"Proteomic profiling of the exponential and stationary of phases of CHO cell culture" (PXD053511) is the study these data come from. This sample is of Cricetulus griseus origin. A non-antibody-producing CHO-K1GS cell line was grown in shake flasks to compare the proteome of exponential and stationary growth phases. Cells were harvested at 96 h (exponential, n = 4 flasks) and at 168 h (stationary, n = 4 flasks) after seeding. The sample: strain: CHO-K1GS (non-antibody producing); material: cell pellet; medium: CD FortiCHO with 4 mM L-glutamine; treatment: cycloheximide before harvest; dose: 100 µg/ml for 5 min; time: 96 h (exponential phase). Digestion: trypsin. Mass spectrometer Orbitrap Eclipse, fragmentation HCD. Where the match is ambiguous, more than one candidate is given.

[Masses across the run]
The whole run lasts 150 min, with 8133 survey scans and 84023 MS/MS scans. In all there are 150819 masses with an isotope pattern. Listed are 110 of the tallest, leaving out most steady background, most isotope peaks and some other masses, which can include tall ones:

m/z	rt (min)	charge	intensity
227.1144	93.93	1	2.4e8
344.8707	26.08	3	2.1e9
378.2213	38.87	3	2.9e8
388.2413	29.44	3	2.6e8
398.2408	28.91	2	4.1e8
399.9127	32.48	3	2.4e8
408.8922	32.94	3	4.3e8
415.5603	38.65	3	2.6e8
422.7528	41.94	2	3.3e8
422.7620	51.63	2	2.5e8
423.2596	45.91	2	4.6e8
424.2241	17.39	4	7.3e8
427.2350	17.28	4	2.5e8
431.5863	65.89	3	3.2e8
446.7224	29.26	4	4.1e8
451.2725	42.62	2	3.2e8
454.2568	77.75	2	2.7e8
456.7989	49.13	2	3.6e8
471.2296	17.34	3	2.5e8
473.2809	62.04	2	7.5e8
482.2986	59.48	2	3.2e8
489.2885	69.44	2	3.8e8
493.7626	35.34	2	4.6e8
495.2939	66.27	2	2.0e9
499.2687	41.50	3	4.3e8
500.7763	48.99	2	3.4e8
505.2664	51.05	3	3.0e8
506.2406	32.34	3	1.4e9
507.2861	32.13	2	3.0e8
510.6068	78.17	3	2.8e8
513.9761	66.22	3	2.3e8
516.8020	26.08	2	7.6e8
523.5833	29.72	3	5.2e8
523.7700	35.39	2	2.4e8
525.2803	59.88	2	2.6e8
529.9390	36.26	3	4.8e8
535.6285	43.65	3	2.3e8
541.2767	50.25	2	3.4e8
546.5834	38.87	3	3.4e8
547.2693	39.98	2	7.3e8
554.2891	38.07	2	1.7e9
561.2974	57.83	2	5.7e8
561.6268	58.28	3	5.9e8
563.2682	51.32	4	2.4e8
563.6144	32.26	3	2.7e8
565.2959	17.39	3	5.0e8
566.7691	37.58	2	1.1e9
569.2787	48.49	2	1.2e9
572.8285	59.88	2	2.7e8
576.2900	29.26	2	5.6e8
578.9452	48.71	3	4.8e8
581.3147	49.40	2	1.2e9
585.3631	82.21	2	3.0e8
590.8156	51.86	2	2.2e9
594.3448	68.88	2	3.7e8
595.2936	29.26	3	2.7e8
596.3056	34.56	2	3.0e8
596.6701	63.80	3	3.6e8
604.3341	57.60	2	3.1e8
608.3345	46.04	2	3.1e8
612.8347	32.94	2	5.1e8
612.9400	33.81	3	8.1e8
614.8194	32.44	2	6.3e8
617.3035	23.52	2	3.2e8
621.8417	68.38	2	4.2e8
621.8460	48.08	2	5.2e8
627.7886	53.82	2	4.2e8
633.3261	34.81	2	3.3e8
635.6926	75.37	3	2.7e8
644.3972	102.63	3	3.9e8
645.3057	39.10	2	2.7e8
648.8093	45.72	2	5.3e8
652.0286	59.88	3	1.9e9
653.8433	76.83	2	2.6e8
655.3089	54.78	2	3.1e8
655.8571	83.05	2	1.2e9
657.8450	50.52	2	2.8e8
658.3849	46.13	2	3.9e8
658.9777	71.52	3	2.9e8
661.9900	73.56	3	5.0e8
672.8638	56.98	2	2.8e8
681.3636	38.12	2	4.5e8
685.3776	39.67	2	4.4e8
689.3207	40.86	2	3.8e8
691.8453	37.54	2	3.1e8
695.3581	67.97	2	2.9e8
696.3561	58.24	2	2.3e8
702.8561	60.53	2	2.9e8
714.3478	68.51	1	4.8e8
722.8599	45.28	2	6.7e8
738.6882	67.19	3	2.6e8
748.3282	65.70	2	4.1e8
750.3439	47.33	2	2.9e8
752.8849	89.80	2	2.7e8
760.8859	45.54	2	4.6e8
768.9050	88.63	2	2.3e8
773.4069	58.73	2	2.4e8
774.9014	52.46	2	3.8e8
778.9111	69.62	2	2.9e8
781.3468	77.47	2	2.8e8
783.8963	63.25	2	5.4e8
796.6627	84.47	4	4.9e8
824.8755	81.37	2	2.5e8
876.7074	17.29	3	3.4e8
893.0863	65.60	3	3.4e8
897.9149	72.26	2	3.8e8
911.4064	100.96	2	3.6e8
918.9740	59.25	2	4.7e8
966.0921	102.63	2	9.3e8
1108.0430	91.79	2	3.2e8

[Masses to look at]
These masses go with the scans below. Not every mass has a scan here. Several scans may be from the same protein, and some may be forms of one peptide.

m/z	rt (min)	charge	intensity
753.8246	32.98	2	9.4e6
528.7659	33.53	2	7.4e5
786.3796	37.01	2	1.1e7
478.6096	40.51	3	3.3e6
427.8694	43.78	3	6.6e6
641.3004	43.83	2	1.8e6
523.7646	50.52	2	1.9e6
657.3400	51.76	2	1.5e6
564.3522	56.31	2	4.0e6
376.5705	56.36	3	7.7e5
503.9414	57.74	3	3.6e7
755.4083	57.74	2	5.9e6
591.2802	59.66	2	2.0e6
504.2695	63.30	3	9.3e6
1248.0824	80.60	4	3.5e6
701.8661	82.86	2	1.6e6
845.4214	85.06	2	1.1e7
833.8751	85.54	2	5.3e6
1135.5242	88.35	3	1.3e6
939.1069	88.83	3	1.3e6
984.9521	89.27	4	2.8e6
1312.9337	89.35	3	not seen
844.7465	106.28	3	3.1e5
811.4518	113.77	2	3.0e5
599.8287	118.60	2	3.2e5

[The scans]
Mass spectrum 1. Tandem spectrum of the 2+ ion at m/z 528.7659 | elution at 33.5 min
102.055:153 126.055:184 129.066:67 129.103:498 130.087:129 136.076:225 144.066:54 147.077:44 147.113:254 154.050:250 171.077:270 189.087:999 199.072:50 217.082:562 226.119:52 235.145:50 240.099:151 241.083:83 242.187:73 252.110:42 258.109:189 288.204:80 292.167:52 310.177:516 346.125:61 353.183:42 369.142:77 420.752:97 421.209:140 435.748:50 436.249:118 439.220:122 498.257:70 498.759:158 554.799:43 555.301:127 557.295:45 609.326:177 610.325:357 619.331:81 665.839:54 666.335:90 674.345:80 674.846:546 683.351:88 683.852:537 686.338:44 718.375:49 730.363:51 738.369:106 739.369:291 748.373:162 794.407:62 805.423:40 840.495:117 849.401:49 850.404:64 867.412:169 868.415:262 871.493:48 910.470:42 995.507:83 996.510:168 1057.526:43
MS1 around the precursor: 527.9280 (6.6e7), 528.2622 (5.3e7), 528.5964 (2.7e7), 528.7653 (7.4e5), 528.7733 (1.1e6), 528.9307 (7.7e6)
Call: unidentified
A peptide near this m/z would explain some peaks: SEEQLKEEGIEYK (3+, m/z 527.93): y1 147.113; b2 217.082; y2 310.177; b3 346.125; y3 439.220; y5 609.326; y6 738.369; y7 867.412; y8 995.507

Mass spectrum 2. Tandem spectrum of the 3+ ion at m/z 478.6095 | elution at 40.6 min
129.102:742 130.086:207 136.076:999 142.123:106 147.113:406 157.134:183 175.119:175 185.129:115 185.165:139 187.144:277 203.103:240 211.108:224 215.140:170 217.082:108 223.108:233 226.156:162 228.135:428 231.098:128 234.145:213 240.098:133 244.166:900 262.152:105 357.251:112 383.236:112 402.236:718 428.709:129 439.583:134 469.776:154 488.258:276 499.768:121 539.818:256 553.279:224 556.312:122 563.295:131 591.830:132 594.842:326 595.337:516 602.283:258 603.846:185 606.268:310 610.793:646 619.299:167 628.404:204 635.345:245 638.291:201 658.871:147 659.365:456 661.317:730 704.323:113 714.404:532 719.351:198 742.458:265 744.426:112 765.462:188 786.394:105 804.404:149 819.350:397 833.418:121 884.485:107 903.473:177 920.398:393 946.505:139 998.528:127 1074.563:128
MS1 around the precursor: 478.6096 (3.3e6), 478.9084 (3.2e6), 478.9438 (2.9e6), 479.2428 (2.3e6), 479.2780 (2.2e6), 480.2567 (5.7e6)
Call: VQQAELHTGILPK
Est. probability: 99%
From: Acetyl-CoA carboxylase 1 (Acaca, A0A8C2N3F7)
Annotated peaks: y1-H2O 129.102; y1-NH3 130.086; y1 147.113; b2-NH3 211.108; y2-H2O 226.156; b2 228.135; y2 244.166; y3 357.251; y7++ 383.236; y10++ 539.818; y11-H2O++ 594.842; y11-NH3++ 595.337; y11++ 603.846; y6 628.404; y12-H2O++ 658.871; y12-NH3++ 659.365; y7 765.462

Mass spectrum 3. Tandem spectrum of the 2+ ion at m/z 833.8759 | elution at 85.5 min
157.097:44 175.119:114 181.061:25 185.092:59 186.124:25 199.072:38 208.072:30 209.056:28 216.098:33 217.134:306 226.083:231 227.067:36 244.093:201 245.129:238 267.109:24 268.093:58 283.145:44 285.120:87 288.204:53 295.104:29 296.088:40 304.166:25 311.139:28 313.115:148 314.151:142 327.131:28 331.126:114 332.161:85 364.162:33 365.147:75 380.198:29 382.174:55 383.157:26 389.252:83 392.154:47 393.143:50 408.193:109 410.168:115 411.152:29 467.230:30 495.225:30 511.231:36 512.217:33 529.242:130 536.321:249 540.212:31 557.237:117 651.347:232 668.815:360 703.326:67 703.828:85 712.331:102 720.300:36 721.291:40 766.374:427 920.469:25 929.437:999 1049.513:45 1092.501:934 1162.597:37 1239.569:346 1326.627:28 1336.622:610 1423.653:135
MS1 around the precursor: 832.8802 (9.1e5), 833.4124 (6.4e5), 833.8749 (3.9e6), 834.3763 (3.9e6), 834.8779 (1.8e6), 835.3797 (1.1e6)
Call: ENSPFYYDDFTLR
Est. probability: 99%
From: FXYD domain-containing ion transport regulator (LOC103162417, A0A9J7GIW8)
Annotated peaks: internal SP-CO 157.097; y1 175.119; internal SP 185.092; a2 216.098; internal PF-CO 217.134; b2-H2O 226.083; b2-NH3 227.067; b2 244.093; internal PF 245.129; internal FY-CO 283.145; y2 288.204; internal FY 311.139; b3-H2O 313.115; internal SPF-H2O 314.151; b3 331.126; internal SPF 332.161; y3 389.252; internal PFY 408.193; b4-H2O 410.168; b4-NH3 411.152; internal SPFY 495.225; y4 536.321; b5-H2O 557.237; y5 651.347; y10++ 668.815; y11-H2O++ 703.326; y11-H2O++ isotope 703.828; y11++ 712.331; b6-H2O 720.300; b6-NH3 721.291; y6 766.374; y7 929.437; y8 1092.501; y9 1239.569; y10 1336.622; y11 1423.653

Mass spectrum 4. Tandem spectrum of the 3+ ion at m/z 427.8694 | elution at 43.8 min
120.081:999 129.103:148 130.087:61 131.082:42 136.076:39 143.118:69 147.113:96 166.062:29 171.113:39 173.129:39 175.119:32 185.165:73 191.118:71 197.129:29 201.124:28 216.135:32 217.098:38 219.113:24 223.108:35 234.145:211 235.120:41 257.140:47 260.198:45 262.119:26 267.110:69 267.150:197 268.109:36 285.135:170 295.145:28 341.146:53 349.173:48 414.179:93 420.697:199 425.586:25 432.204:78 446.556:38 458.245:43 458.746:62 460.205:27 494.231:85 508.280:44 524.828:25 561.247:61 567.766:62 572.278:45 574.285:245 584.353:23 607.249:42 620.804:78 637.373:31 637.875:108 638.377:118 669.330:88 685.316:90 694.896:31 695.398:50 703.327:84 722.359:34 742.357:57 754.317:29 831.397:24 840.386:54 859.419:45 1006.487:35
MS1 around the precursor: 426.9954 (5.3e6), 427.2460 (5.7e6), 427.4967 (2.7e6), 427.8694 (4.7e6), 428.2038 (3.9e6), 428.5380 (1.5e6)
Call: FFFHEPQDSK
Est. probability: 99%
From: FXYD domain-containing ion transport regulator (LOC103162417, A0A9J7GIW8)
Annotated peaks: immonium F 120.081; y1-H2O 129.103; y1-NH3 130.087; y1 147.113; y2-H2O 216.135; y2 234.145; internal FH-CO 257.140; internal HE 267.110; a2 267.150; internal FH 285.135; b2 295.145; internal PQD 341.146; y3 349.173; internal FHE 414.179; y7++ 420.697; internal FFH 432.204; y4-NH3 460.205; y8++ 494.231; internal FFHE 561.247; y9++ 567.766; y5 574.285; y6-H2O 685.316; y6 703.327; y7 840.386

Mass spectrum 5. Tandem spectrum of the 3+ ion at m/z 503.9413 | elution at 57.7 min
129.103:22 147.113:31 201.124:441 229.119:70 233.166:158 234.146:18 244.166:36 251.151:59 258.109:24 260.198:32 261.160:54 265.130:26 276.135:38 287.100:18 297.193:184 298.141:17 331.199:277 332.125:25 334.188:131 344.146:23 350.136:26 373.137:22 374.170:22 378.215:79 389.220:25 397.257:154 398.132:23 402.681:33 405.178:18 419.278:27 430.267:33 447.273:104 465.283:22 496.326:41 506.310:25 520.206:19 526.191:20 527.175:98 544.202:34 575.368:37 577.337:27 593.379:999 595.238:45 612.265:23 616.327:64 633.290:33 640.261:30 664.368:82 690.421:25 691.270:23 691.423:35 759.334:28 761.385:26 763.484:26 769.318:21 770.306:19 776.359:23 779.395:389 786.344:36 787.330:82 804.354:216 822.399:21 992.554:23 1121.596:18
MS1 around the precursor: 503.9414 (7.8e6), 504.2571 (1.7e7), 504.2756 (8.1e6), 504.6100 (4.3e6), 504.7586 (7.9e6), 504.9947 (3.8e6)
Call: LFQEDNGIPVHLK
Est. probability: 99%
From: Cytochrome c oxidase subunit 7A2, mitochondrial (LOC100767351, G3H0Q2)
Annotated peaks: y1-H2O 129.103; y1 147.113; a2 233.166; internal HL 251.151; internal QE 258.109; y2 260.198; b2 261.160; internal FQ 276.135; internal DNG 287.100; y5++ 297.193; internal PVH 334.188; internal QED 373.137; b3 389.220; y3 397.257; internal FQE 405.178; internal IPVH 447.273; y4 496.326; internal FQED 520.206; y5 593.379; y11-H2O++ 616.327; b5 633.290; y7 763.484; a7 776.359; b7-H2O 786.344; b7-NH3 787.330; b7 804.354; y9 992.554; y10 1121.596
Apparently also in the isolation window: DIDSFVPSK (2+, m/z 504.26): b2 229.119; y2 234.146; y3 331.199; b3 344.146; y4 430.267; y5 577.337; y6 664.368; y7 779.395

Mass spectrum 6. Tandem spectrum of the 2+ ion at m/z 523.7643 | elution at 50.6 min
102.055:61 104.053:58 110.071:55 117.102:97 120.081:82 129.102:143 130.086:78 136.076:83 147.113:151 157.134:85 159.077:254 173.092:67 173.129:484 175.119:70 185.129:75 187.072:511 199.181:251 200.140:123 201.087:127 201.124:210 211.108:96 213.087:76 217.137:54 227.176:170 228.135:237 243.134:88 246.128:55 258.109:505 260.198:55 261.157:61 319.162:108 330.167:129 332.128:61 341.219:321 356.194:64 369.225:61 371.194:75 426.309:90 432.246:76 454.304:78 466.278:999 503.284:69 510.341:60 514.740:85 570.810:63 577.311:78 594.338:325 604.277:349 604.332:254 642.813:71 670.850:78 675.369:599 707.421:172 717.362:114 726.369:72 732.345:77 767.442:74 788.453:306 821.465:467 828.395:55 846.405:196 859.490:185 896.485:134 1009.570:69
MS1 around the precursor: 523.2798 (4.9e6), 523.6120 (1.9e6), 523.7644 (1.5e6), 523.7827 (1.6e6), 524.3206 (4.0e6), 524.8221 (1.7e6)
Call: no reliable match
A peptide near this m/z would explain some peaks: DAALATALGDK (2+, m/z 523.28): y1 147.113; b2 187.072; b3 258.109; y3 319.162; b4 371.194; y4 432.246; y5 503.284; y6 604.332; y7 675.369; y8 788.453; y9 859.490

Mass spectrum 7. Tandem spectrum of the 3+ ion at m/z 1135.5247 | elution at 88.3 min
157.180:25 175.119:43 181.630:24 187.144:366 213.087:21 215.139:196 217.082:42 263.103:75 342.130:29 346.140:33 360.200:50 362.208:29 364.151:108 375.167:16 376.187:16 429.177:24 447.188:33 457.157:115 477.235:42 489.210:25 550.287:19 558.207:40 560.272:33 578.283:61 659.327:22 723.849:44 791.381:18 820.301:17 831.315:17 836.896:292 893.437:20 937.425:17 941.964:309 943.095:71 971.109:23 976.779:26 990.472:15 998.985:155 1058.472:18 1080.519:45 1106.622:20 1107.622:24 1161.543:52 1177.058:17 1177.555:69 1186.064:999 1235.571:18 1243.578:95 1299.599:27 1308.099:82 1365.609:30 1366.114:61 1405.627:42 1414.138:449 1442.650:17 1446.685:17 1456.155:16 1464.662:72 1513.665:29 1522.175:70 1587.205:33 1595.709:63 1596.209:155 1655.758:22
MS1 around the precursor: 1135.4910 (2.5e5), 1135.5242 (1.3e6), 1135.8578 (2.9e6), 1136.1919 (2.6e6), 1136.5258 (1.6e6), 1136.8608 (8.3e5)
Call: TIFDTPDEDPNYNPLPEERPGGFAWGEGQR
Est. probability: 99%
From: Derlin (Derl2, A0A9J7H4M2)
Annotated peaks: y1 175.119; a2 187.144; internal PD 213.087; b2 215.139; internal DT 217.082; internal FD 263.103; internal PDE 342.130; internal FDT-H2O 346.140; y3 360.200; b3 362.208; internal FDT 364.151; internal PNY 375.167; internal IFD 376.187; internal PDED 457.157; b4 477.235; internal PNYN 489.210; a5 550.287; b5-H2O 560.272; b5 578.283; y12++ 659.327; y13++ 723.849; y15++ 836.896; y16++ 893.437; y17++ 941.964; y18-NH3++ 990.472; y18++ 998.985; y19++ 1080.519; y11 1161.543; y21-H2O++ 1177.058; y21-NH3++ 1177.555; y21++ 1186.064; y22++ 1243.578; y23++ 1308.099; y24++ 1365.609; y24++ isotope 1366.114; y25-NH3++ 1405.627; y25++ 1414.138; y13 1446.685; y26-NH3++ 1456.155; y26++ 1464.662; y27-NH3++ 1513.665; y27++ 1522.175; y28-NH3++ 1587.205; y28++ 1595.709; y28++ isotope 1596.209; y15-NH3 1655.758

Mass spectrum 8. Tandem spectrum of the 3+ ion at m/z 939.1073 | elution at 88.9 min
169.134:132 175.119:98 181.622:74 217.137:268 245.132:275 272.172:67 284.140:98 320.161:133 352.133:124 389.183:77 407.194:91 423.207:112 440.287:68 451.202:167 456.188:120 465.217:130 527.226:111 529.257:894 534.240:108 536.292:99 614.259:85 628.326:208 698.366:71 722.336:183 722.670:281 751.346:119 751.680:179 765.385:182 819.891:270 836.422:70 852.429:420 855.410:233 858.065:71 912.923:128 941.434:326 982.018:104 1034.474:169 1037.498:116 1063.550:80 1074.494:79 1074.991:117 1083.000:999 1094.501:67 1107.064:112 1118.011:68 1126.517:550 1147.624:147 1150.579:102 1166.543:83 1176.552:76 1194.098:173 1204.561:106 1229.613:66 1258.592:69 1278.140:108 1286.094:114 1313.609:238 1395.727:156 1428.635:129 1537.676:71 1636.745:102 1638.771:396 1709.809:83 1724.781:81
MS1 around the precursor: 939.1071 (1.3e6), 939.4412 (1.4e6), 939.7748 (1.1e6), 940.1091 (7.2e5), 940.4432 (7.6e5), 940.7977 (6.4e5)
Call: IMYGVSPWGDAPIDFENSAHVPC[Carbamidomethyl]PR
Est. probability: 99%
From: Acetyl-CoA carboxylase 1 (Acaca, A0A8C2N3F7)
Annotated peaks: y1 175.119; a2 217.137; b2 245.132; y2 272.172; internal PW 284.140; internal YGV 320.161; internal MYG 352.133; internal YGVS 407.194; internal MYGV 451.202; internal PWGD 456.188; b4 465.217; internal PWGDA 527.226; y4 529.257; y5 628.326; y6 765.385; y14++ 819.891; y7 836.422; y15++ 855.410; y16++ 912.923; y17++ 941.434; y18++ 1034.474; y9 1037.498; y19-NH3++ 1074.494; y19-NH3++ isotope 1074.991; y19++ 1083.000; b20++ 1094.501; y20-NH3++ 1118.011; y20++ 1126.517; y10 1166.543; y22++ 1204.561; y23++ 1286.094; y11 1313.609; y12 1428.635; y14 1638.771; y15 1709.809

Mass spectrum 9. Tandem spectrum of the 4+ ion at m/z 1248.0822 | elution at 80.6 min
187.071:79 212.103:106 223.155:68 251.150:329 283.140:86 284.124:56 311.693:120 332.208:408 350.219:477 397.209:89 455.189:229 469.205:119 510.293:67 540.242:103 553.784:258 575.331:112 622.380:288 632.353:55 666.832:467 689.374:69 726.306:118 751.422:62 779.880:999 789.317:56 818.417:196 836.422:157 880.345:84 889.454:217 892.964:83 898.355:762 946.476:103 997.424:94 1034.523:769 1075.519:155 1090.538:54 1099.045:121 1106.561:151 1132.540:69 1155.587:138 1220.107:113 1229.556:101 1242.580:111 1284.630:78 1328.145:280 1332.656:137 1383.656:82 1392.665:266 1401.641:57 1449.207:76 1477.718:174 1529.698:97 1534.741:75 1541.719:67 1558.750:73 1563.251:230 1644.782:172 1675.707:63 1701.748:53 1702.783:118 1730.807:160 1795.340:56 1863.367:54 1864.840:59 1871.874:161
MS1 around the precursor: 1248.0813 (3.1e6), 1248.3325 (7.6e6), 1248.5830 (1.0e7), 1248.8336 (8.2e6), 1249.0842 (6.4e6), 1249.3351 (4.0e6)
Call: not identified

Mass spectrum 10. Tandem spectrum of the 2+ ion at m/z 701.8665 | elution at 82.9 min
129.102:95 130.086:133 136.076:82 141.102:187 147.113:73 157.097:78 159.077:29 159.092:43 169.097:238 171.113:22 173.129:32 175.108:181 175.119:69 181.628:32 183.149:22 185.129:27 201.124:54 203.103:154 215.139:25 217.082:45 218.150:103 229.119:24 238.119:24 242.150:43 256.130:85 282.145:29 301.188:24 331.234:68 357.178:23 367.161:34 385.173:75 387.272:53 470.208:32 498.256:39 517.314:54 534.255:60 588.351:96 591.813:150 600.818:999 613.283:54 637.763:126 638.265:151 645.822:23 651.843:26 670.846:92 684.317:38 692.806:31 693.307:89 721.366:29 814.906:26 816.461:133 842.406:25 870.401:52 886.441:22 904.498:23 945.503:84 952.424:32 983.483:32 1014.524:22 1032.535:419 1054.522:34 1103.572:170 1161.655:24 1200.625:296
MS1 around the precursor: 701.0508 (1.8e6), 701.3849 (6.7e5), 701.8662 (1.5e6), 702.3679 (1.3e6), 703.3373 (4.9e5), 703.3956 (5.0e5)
Call: TTPASELDAWLAK
Est. probability: 99%
From: UPF0696 protein C11orf68 homolog (CUNH11orf68, A0A3L7HYL3)
Annotated peaks: y1-H2O 129.102; y1-NH3 130.086; internal PA-CO 141.102; y1 147.113; internal AS 159.077; immonium W 159.092; internal PA 169.097; a2 175.108; internal LA 185.129; y2-NH3 201.124; b2 203.103; internal SE 217.082; y2 218.150; internal LD 229.119; internal PAS-H2O 238.119; internal PAS 256.130; b3-H2O 282.145; y3 331.234; internal TPAS 357.178; internal PASE 385.173; internal PASEL 498.256; y4 517.314; y5 588.351; y11-H2O++ 591.813; y11++ 600.818; internal PASELD 613.283; y7 816.461; y8 945.503; y9-H2O 1014.524; y9 1032.535; y10 1103.572; y11 1200.625

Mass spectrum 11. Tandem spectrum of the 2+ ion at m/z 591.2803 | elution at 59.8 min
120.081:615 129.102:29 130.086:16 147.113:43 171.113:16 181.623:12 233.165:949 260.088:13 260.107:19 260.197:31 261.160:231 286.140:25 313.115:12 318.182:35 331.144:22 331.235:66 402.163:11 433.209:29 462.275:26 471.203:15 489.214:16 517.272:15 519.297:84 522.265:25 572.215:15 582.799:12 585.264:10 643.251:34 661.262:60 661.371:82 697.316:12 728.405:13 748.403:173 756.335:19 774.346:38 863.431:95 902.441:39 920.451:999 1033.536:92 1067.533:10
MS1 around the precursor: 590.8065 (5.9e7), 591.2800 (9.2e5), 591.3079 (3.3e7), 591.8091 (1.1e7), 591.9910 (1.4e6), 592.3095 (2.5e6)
Call: no confident match
A peptide near this m/z would explain some peaks: FLGDSAAGMAIK (2+, m/z 590.81): y1 147.113; y2 260.197; b2 261.160; b3 318.182; y3 331.235; b4 433.209; y4 462.275; y5 519.297; y7 661.371; y8 748.403; y9 863.431; y10 920.451; y11 1033.536

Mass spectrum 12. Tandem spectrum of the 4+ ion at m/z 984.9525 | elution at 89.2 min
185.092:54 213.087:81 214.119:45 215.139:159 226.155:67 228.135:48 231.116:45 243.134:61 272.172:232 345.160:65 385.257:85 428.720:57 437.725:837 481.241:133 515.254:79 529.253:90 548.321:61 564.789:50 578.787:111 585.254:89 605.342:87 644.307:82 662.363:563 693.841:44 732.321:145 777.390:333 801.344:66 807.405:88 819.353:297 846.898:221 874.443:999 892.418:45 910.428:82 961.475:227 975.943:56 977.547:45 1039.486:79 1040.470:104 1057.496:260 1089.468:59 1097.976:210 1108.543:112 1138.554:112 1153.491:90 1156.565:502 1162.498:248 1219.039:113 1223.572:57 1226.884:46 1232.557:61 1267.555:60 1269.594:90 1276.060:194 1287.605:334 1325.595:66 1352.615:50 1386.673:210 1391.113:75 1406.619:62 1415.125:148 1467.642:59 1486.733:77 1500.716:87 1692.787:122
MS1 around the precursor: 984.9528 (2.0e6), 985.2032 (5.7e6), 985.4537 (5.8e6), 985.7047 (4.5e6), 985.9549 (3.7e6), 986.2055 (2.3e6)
Call: EISELSHNFVMVNLEDEEEPKDEDFSPDGGYIPR
Est. probability: 99%
From: Thioredoxin domain-containing protein 12 (Txndc12, A0A8C2QLA1)
Annotated peaks: internal SP 185.092; internal PD 213.087; internal VN 214.119; a2 215.139; internal PK 226.155; internal NL 228.135; internal VM 231.116; b2 243.134; y2 272.172; internal MVN 345.160; y3 385.257; y8-H2O++ 428.720; y8++ 437.725; y9++ 481.241; b9++ 529.253; y4 548.321; b10++ 578.787; internal PKDED 585.254; y5 605.342; b11++ 644.307; y6 662.363; b12++ 693.841; y19+++ 732.321; y7 777.390; b14++ 807.405; y15++ 846.898; y8 874.443; b8-H2O 892.418; b8 910.428; y9 961.475; y17++ 975.943; b9-H2O 1039.486; y18++ 1040.470; b9 1057.496; y19-NH3++ 1089.468; y19++ 1097.976; y10 1108.543; b10-H2O 1138.554; y20-H2O++ 1153.491; b10 1156.565; y20++ 1162.498; y21++ 1219.039; y11 1223.572; y22-NH3++ 1267.555; b11-H2O 1269.594; y22++ 1276.060; b11 1287.605; y23++ 1325.595; y12 1352.615; b12 1386.673; y24++ 1391.113; b24-NH3++ 1406.619; b24++ 1415.125; y13 1467.642; b13 1500.716; y15 1692.787

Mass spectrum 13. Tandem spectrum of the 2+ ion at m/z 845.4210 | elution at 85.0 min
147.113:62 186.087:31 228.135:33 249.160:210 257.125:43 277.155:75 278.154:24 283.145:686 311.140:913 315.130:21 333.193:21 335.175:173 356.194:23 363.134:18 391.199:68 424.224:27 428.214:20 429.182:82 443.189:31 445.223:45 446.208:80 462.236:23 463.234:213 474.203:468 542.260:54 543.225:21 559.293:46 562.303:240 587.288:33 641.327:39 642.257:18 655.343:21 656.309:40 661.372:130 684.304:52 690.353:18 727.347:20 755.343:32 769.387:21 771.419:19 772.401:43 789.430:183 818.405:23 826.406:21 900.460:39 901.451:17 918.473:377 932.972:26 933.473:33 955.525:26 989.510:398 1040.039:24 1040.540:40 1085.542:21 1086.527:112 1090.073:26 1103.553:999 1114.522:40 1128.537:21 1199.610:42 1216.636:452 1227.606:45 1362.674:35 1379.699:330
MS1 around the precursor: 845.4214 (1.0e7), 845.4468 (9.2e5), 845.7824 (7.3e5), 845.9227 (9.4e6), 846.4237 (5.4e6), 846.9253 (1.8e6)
Call: YFYINAEQVVQGMK
Est. probability: 99%
From: Thioredoxin domain-containing protein 12 (Txndc12, A0A8C2QLA1)
Annotated peaks: y1 147.113; internal NA 186.087; internal IN 228.135; internal YI-CO 249.160; internal YI 277.155; y2 278.154; a2 283.145; b2 311.140; internal NAE 315.130; y3 335.175; internal YIN 391.199; internal FYI 424.224; internal INAE 428.214; internal NAEQ 443.189; y4-H2O 445.223; a3 446.208; internal YINA 462.236; y4 463.234; b3 474.203; a4 559.293; y5 562.303; b4 587.288; y6 661.372; b5-NH3 684.304; y12++ 690.353; b6-NH3 755.343; y7-NH3 772.401; y7 789.430; y8-H2O 900.460; y8-NH3 901.451; y8 918.473; y9 989.510; y10-H2O 1085.542; y10-NH3 1086.527; y10 1103.553; b9 1128.537; y11-NH3 1199.610; y11 1216.636; b10 1227.606; y12-NH3 1362.674; y12 1379.699

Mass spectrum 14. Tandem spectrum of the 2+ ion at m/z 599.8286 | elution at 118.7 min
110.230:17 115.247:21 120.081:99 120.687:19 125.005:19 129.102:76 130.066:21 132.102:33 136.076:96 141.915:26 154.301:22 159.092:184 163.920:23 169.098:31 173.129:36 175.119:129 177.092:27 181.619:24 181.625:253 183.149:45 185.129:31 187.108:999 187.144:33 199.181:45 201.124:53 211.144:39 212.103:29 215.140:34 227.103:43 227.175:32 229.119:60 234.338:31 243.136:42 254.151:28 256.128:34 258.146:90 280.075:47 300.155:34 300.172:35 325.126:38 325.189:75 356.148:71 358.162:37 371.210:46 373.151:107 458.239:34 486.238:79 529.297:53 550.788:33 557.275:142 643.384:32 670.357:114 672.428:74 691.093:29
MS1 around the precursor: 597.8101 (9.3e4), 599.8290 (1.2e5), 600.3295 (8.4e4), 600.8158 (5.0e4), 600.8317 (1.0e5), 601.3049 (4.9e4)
Call: ADWLALLGTAPA
Est. probability: 99%
From: Alkyl transferase (Dhdds, A0A061IHF3)
Annotated peaks: immonium W 159.092; y2-H2O 169.098; internal LA 185.129; y2 187.108; internal LL-CO 199.181; internal LL 227.175; y3 258.146; internal WL 300.172; internal WLA 371.210; b3 373.151; a4 458.239; b4 486.238; y6 529.297; b5 557.275; b6 670.357

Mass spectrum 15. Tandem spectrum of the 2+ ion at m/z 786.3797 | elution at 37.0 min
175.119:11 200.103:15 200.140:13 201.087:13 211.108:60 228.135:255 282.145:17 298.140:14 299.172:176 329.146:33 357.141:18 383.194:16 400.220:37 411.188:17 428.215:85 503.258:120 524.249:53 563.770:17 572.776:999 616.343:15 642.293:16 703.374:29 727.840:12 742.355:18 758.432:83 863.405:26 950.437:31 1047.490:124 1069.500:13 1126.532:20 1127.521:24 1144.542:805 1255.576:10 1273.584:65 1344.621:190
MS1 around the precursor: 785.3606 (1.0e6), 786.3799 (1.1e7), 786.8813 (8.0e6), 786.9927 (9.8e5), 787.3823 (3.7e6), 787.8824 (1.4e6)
Call: VQAEPPSC[Carbamidomethyl]SLPSGSR
Est. probability: 99%
From: RNA-binding motif protein, X-linked 2 (Rbmx2, A0A9J7GM65)
Annotated peaks: y1 175.119; internal QA 200.103; a2 200.140; internal AE 201.087; b2-NH3 211.108; b2 228.135; b3-NH3 282.145; internal AEP 298.140; b3 299.172; internal QAE 329.146; a4 400.220; b4-NH3 411.188; b4 428.215; y5 503.258; y10++ 524.249; y11-H2O++ 563.770; y11++ 572.776; y6 616.343; internal PPSC[Carbamidomethyl]SL 642.293; y7 703.374; y14-H2O++ 727.840; y8 863.405; y9 950.437; y10 1047.490; b10 1069.500; y11-H2O 1126.532; y11-NH3 1127.521; y11 1144.542; y12-H2O 1255.576; y12 1273.584; y13 1344.621

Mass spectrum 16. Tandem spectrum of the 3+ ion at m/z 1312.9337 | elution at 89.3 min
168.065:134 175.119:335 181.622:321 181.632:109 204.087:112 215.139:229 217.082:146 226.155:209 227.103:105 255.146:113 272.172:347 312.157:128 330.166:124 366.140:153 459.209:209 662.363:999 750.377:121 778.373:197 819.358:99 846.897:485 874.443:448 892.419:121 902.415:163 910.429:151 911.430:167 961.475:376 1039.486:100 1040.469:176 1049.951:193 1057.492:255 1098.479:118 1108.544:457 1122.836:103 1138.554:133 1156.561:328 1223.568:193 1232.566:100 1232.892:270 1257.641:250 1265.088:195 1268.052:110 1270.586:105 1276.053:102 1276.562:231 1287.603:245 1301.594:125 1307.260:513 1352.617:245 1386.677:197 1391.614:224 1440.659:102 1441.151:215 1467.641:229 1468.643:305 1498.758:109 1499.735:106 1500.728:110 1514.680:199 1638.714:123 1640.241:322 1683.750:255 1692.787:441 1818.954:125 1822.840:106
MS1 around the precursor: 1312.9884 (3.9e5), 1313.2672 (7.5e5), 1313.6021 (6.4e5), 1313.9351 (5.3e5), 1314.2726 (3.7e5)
Same neutral mass as scan 12, at another charge and at about the same time. The peaks in common include that scan's y10, y11, y12, y13, y15, y15++, y18++ and y22++.
Call: EISELSHNFVMVNLEDEEEPKDEDFSPDGGYIPR
Est. probability: 99%
From: Thioredoxin domain-containing protein 12 (Txndc12, A0A8C2QLA1)
Annotated peaks: y1 175.119; a2 215.139; internal SE 217.082; internal PK 226.155; internal EP 227.103; y2-NH3 255.146; y2 272.172; b3-H2O 312.157; b3 330.166; b4 459.209; y6 662.363; b7-H2O 778.373; y15++ 846.897; y8 874.443; b8-H2O 892.419; y16-H2O++ 902.415; b8 910.429; b8 isotope 911.430; y9 961.475; b9-H2O 1039.486; y18++ 1040.469; b9 1057.492; y10 1108.544; b10-H2O 1138.554; b10 1156.561; y11 1223.568; b11-NH3 1270.586; y22++ 1276.053; y22++ isotope 1276.562; b11 1287.603; parent-NH3+++ 1307.260; y12 1352.617; b12 1386.677; y25++ 1440.659; y25++ isotope 1441.151; y13 1467.641; y13 isotope 1468.643; b13 1500.728; y15 1692.787

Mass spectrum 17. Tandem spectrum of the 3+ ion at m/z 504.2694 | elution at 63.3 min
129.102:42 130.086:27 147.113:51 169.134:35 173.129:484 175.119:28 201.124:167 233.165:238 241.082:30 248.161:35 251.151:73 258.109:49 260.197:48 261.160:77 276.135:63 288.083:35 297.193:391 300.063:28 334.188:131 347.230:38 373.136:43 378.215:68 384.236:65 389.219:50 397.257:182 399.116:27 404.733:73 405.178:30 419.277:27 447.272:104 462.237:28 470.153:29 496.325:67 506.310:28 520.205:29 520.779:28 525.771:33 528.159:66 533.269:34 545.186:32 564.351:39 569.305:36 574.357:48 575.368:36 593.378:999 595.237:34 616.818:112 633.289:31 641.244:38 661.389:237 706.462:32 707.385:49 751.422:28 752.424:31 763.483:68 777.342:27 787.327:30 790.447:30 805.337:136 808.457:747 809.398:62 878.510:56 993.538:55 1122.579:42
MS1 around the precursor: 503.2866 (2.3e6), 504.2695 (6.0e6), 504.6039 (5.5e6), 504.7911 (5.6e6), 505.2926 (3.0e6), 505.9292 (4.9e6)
Relative to scan 5, the neutral mass is about 0.98 Da heavier. The peaks in common include that scan's b5, y1, y2, y3, y4, y5, y5++ and y7. Shifted by that mass: that scan's b7 to 805.337, y9 to 993.538, y10 to 1122.579.
Call: LFQEDN[Deamidated]GIPVHLK
Est. probability: 99%
From: Cytochrome c oxidase subunit 7A2, mitochondrial (LOC100767351, G3H0Q2)
Annotated peaks: y1-H2O 129.102; y1-NH3 130.086; y1 147.113; a2 233.165; internal HL 251.151; internal QE 258.109; y2 260.197; b2 261.160; internal FQ 276.135; internal DN[Deamidated]G 288.083; y5++ 297.193; internal PVH 334.188; internal QED 373.136; b3 389.219; y3 397.257; internal FQE 405.178; internal IPVH 447.272; y4 496.325; internal FQED 520.205; y5 593.378; y11-H2O++ 616.818; b5 633.289; y6 706.462; y7 763.483; a7 777.342; b7-H2O 787.327; b7 805.337; y8 878.510; y9 993.538; y10 1122.579

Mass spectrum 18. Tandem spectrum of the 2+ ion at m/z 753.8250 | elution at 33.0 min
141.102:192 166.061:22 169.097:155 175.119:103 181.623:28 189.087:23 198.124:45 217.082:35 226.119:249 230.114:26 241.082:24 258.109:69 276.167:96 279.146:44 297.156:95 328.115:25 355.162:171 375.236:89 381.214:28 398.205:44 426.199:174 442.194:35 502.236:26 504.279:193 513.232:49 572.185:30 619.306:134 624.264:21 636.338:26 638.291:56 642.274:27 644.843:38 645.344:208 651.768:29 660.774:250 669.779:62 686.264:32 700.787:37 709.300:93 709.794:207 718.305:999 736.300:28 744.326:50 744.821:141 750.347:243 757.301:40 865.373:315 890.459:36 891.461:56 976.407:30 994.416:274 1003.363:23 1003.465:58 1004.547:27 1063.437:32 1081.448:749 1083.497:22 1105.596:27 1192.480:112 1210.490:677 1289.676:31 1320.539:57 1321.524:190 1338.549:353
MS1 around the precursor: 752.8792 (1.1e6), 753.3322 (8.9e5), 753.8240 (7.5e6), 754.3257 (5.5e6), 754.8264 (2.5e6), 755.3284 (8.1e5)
Call: APQESEDMDEVTR
Est. probability: 99%
From: RNA-binding motif protein, X-linked 2 (Rbmx2, A0A9J7GM65)
Annotated peaks: a2 141.102; b2 169.097; y1 175.119; internal ES-CO 189.087; internal PQ-CO 198.124; internal ES 217.082; internal PQ 226.119; internal QE-CO 230.114; internal QE 258.109; y2 276.167; b3-H2O 279.146; b3 297.156; internal PQE 355.162; y3 375.236; a4 398.205; b4 426.199; internal PQES 442.194; y4 504.279; b5 513.232; y5 619.306; b6-H2O 624.264; b6 642.274; y11-H2O++ 660.774; y11++ 669.779; internal PQESED 686.264; y12-H2O++ 709.300; y12-NH3++ 709.794; y12++ 718.305; parent-H2O++ 744.821; y6 750.347; b7 757.301; y7 865.373; y8-H2O 976.407; y8 994.416; b9 1003.363; y9-H2O 1063.437; y9 1081.448; y10-H2O 1192.480; y10 1210.490; y11-H2O 1320.539; y11-NH3 1321.524; y11 1338.549

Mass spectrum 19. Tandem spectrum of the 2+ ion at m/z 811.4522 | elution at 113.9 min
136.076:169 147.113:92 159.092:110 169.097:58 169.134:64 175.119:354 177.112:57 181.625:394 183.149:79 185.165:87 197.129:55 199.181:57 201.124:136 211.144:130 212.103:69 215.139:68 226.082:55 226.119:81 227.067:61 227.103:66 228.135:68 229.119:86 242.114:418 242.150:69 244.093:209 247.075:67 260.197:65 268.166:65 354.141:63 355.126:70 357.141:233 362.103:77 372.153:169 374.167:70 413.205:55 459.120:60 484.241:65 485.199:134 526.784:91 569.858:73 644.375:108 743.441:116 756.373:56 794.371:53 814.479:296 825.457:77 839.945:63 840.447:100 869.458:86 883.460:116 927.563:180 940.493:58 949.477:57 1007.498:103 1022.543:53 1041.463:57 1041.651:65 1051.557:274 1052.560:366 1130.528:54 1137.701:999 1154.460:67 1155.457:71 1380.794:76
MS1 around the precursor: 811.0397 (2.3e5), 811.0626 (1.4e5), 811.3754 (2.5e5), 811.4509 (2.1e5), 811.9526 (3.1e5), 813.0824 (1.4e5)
Call: [Acetyl]-AQDQPLLAVQEVLR
Est. probability: 99%
From: AFG2 interacting ribosome maturation factor (Airim, A0A8C2N3V5)
Annotated peaks: y1 175.119; b2 242.114; b3 357.141; internal QDQ 372.153; b4 485.199; y5 644.375; y6 743.441; y7 814.479; y8 927.563; y10 1137.701; y12 1380.794

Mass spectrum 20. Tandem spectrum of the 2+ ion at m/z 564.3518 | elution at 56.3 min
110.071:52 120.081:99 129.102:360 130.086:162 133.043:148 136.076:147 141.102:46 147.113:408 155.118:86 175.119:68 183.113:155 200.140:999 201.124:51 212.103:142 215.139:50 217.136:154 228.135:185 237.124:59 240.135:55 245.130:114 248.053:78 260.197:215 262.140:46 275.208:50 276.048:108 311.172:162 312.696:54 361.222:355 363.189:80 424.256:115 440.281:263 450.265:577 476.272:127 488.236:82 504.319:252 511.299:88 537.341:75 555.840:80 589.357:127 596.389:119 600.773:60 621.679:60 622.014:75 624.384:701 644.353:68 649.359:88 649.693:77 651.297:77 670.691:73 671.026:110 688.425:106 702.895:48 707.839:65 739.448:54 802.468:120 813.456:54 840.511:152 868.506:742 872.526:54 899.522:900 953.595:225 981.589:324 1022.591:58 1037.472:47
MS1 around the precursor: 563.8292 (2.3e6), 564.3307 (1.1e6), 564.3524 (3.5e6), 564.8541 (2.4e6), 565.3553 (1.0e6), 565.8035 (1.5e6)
Call: RVPTGLPFIK
Est. probability: 99%
From: Protein-S-isoprenylcysteine O-methyltransferase (A0A8C2MH05)
Annotated peaks: immonium F 120.081; y1-H2O 129.102; y1-NH3 130.086; y1 147.113; y2 260.197; b6++ 312.696; b7++ 361.222; y4 504.319; b5 511.299; parent-NH3++ 555.840; a6 596.389; b6 624.384; a8 840.511; b8 868.506; y8 872.526; a9 953.595; b9 981.589
Apparently also in the isolation window: NLPNVIISEK (2+, m/z 563.83): b2 228.135; y3 363.189; y4 476.272; y5 589.357; y6 688.425; y7 802.468; y8 899.522

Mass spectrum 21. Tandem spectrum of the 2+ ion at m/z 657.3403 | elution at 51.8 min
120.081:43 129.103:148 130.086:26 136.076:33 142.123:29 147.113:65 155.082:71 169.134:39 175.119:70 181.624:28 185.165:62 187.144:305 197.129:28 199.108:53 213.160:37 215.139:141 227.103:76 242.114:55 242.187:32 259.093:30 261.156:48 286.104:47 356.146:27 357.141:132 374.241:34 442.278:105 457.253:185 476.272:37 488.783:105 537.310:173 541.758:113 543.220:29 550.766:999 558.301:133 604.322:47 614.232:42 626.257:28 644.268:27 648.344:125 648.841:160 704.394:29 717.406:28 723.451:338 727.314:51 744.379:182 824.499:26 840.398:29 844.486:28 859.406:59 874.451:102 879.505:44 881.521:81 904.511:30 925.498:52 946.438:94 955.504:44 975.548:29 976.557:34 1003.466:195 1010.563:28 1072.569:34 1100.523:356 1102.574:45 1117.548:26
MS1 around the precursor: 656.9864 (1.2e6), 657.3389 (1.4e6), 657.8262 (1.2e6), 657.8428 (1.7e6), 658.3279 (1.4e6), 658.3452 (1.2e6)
Call: SSEEGTPALPGIR
Est. probability: 90%
From: FXYD domain-containing ion transport regulator (LOC103162417, A0A9J7GIW8)
Annotated peaks: y1 175.119; b3-H2O 286.104; y4 442.278; y7 723.451; y8 824.499; y9 881.521; y10 1010.563
Apparently also in the isolation window: TLPGSDWTPNAR (2+, m/z 657.83): b2 215.139; y4 457.253; y5 558.301; y6 744.379; y7 859.406; y8 946.438; y9 1003.466

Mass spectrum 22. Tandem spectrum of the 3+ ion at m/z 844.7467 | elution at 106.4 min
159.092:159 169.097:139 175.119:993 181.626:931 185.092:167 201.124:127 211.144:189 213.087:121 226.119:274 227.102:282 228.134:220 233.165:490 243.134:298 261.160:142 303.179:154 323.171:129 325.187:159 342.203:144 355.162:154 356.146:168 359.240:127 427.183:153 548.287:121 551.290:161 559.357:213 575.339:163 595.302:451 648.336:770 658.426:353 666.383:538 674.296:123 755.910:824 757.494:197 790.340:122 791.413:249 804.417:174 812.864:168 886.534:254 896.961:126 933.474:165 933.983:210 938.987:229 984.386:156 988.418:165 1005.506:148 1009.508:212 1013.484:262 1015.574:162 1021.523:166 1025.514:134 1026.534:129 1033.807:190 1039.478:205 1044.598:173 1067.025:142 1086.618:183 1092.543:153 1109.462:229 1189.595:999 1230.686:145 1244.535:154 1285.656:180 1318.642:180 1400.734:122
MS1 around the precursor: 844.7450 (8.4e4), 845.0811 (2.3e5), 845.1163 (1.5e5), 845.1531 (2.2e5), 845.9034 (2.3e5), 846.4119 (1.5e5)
Call: EMAWGVEQGLLEPSDVSESLLDK
Est. probability: 90%
From: Alkyl transferase (Dhdds, A0A061IHF3)
Annotated peaks: immonium W 159.092; y5 575.339; y11++ 595.302; b6 674.296; y7 791.413; b9 988.418; y9 1005.506; y10 1092.543; y11 1189.595; y12 1318.642

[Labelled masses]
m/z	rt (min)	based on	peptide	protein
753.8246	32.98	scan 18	APQESEDMDEVTR	Rbmx2
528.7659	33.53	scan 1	unlabelled	-
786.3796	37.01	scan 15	VQAEPPSC[Carbamidomethyl]SLPSGSR	Rbmx2
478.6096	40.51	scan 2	VQQAELHTGILPK	Acaca
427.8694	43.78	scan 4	FFFHEPQDSK	FXYD domain-containing ion transport regulator (A0A9J7GIW8)
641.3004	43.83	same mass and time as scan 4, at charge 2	FFFHEPQDSK	FXYD domain-containing ion transport regulator (A0A9J7GIW8)
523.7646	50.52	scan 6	unlabelled	-
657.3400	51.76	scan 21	SSEEGTPALPGIR	FXYD domain-containing ion transport regulator (A0A9J7GIW8)
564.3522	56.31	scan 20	RVPTGLPFIK	Protein-S-isoprenylcysteine O-methyltransferase (A0A8C2MH05)
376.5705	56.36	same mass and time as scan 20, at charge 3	RVPTGLPFIK	Protein-S-isoprenylcysteine O-methyltransferase (A0A8C2MH05)
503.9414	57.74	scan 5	LFQEDNGIPVHLK	Cytochrome c oxidase subunit 7A2, mitochondrial (G3H0Q2)
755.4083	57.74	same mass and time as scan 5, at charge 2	LFQEDNGIPVHLK	Cytochrome c oxidase subunit 7A2, mitochondrial (G3H0Q2)
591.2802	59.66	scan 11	unlabelled	-
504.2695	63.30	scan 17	LFQEDN[Deamidated]GIPVHLK	Cytochrome c oxidase subunit 7A2, mitochondrial (G3H0Q2)
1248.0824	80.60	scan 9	unlabelled	-
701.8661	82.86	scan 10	TTPASELDAWLAK	CUNH11orf68
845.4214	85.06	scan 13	YFYINAEQVVQGMK	Txndc12
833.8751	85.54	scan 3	ENSPFYYDDFTLR	FXYD domain-containing ion transport regulator (A0A9J7GIW8)
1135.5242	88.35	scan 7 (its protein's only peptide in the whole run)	TIFDTPDEDPNYNPLPEERPGGFAWGEGQR	Derl2 (rests on one peptide)
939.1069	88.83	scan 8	IMYGVSPWGDAPIDFENSAHVPC[Carbamidomethyl]PR	Acaca
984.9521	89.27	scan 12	EISELSHNFVMVNLEDEEEPKDEDFSPDGGYIPR	Txndc12
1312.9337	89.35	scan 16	EISELSHNFVMVNLEDEEEPKDEDFSPDGGYIPR	Txndc12
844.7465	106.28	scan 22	EMAWGVEQGLLEPSDVSESLLDK	Dhdds
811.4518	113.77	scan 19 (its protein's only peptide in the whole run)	[Acetyl]-AQDQPLLAVQEVLR	Airim (rests on one peptide)
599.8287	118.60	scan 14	ADWLALLGTAPA	Dhdds

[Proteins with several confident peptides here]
- Scans 2 and 8: 2 peptides of Acetyl-CoA carboxylase 1 (Acaca, A0A8C2N3F7). These scans cover residues 516-540 and 864-876 of its 2384 residues.
- Scans 3, 4 and 21: 3 peptides of FXYD domain-containing ion transport regulator (LOC103162417, A0A9J7GIW8). These scans cover residues 103-115 and 127-149 of its 262 residues.
- Scans 12, 13 and 16: 2 peptides of Thioredoxin domain-containing protein 12 (Txndc12, A0A8C2QLA1). These scans cover residues 79-112 and 137-150 of its 170 residues.
- Scans 14 and 22: 2 peptides of Alkyl transferase (Dhdds, A0A061IHF3). These scans cover residues 168-190 and 323-334 of its 334 residues.
- Scans 15 and 18: 2 peptides of RNA-binding motif protein, X-linked 2 (Rbmx2, A0A9J7GM65). These scans cover residues 169-181 and 233-247 of its 412 residues.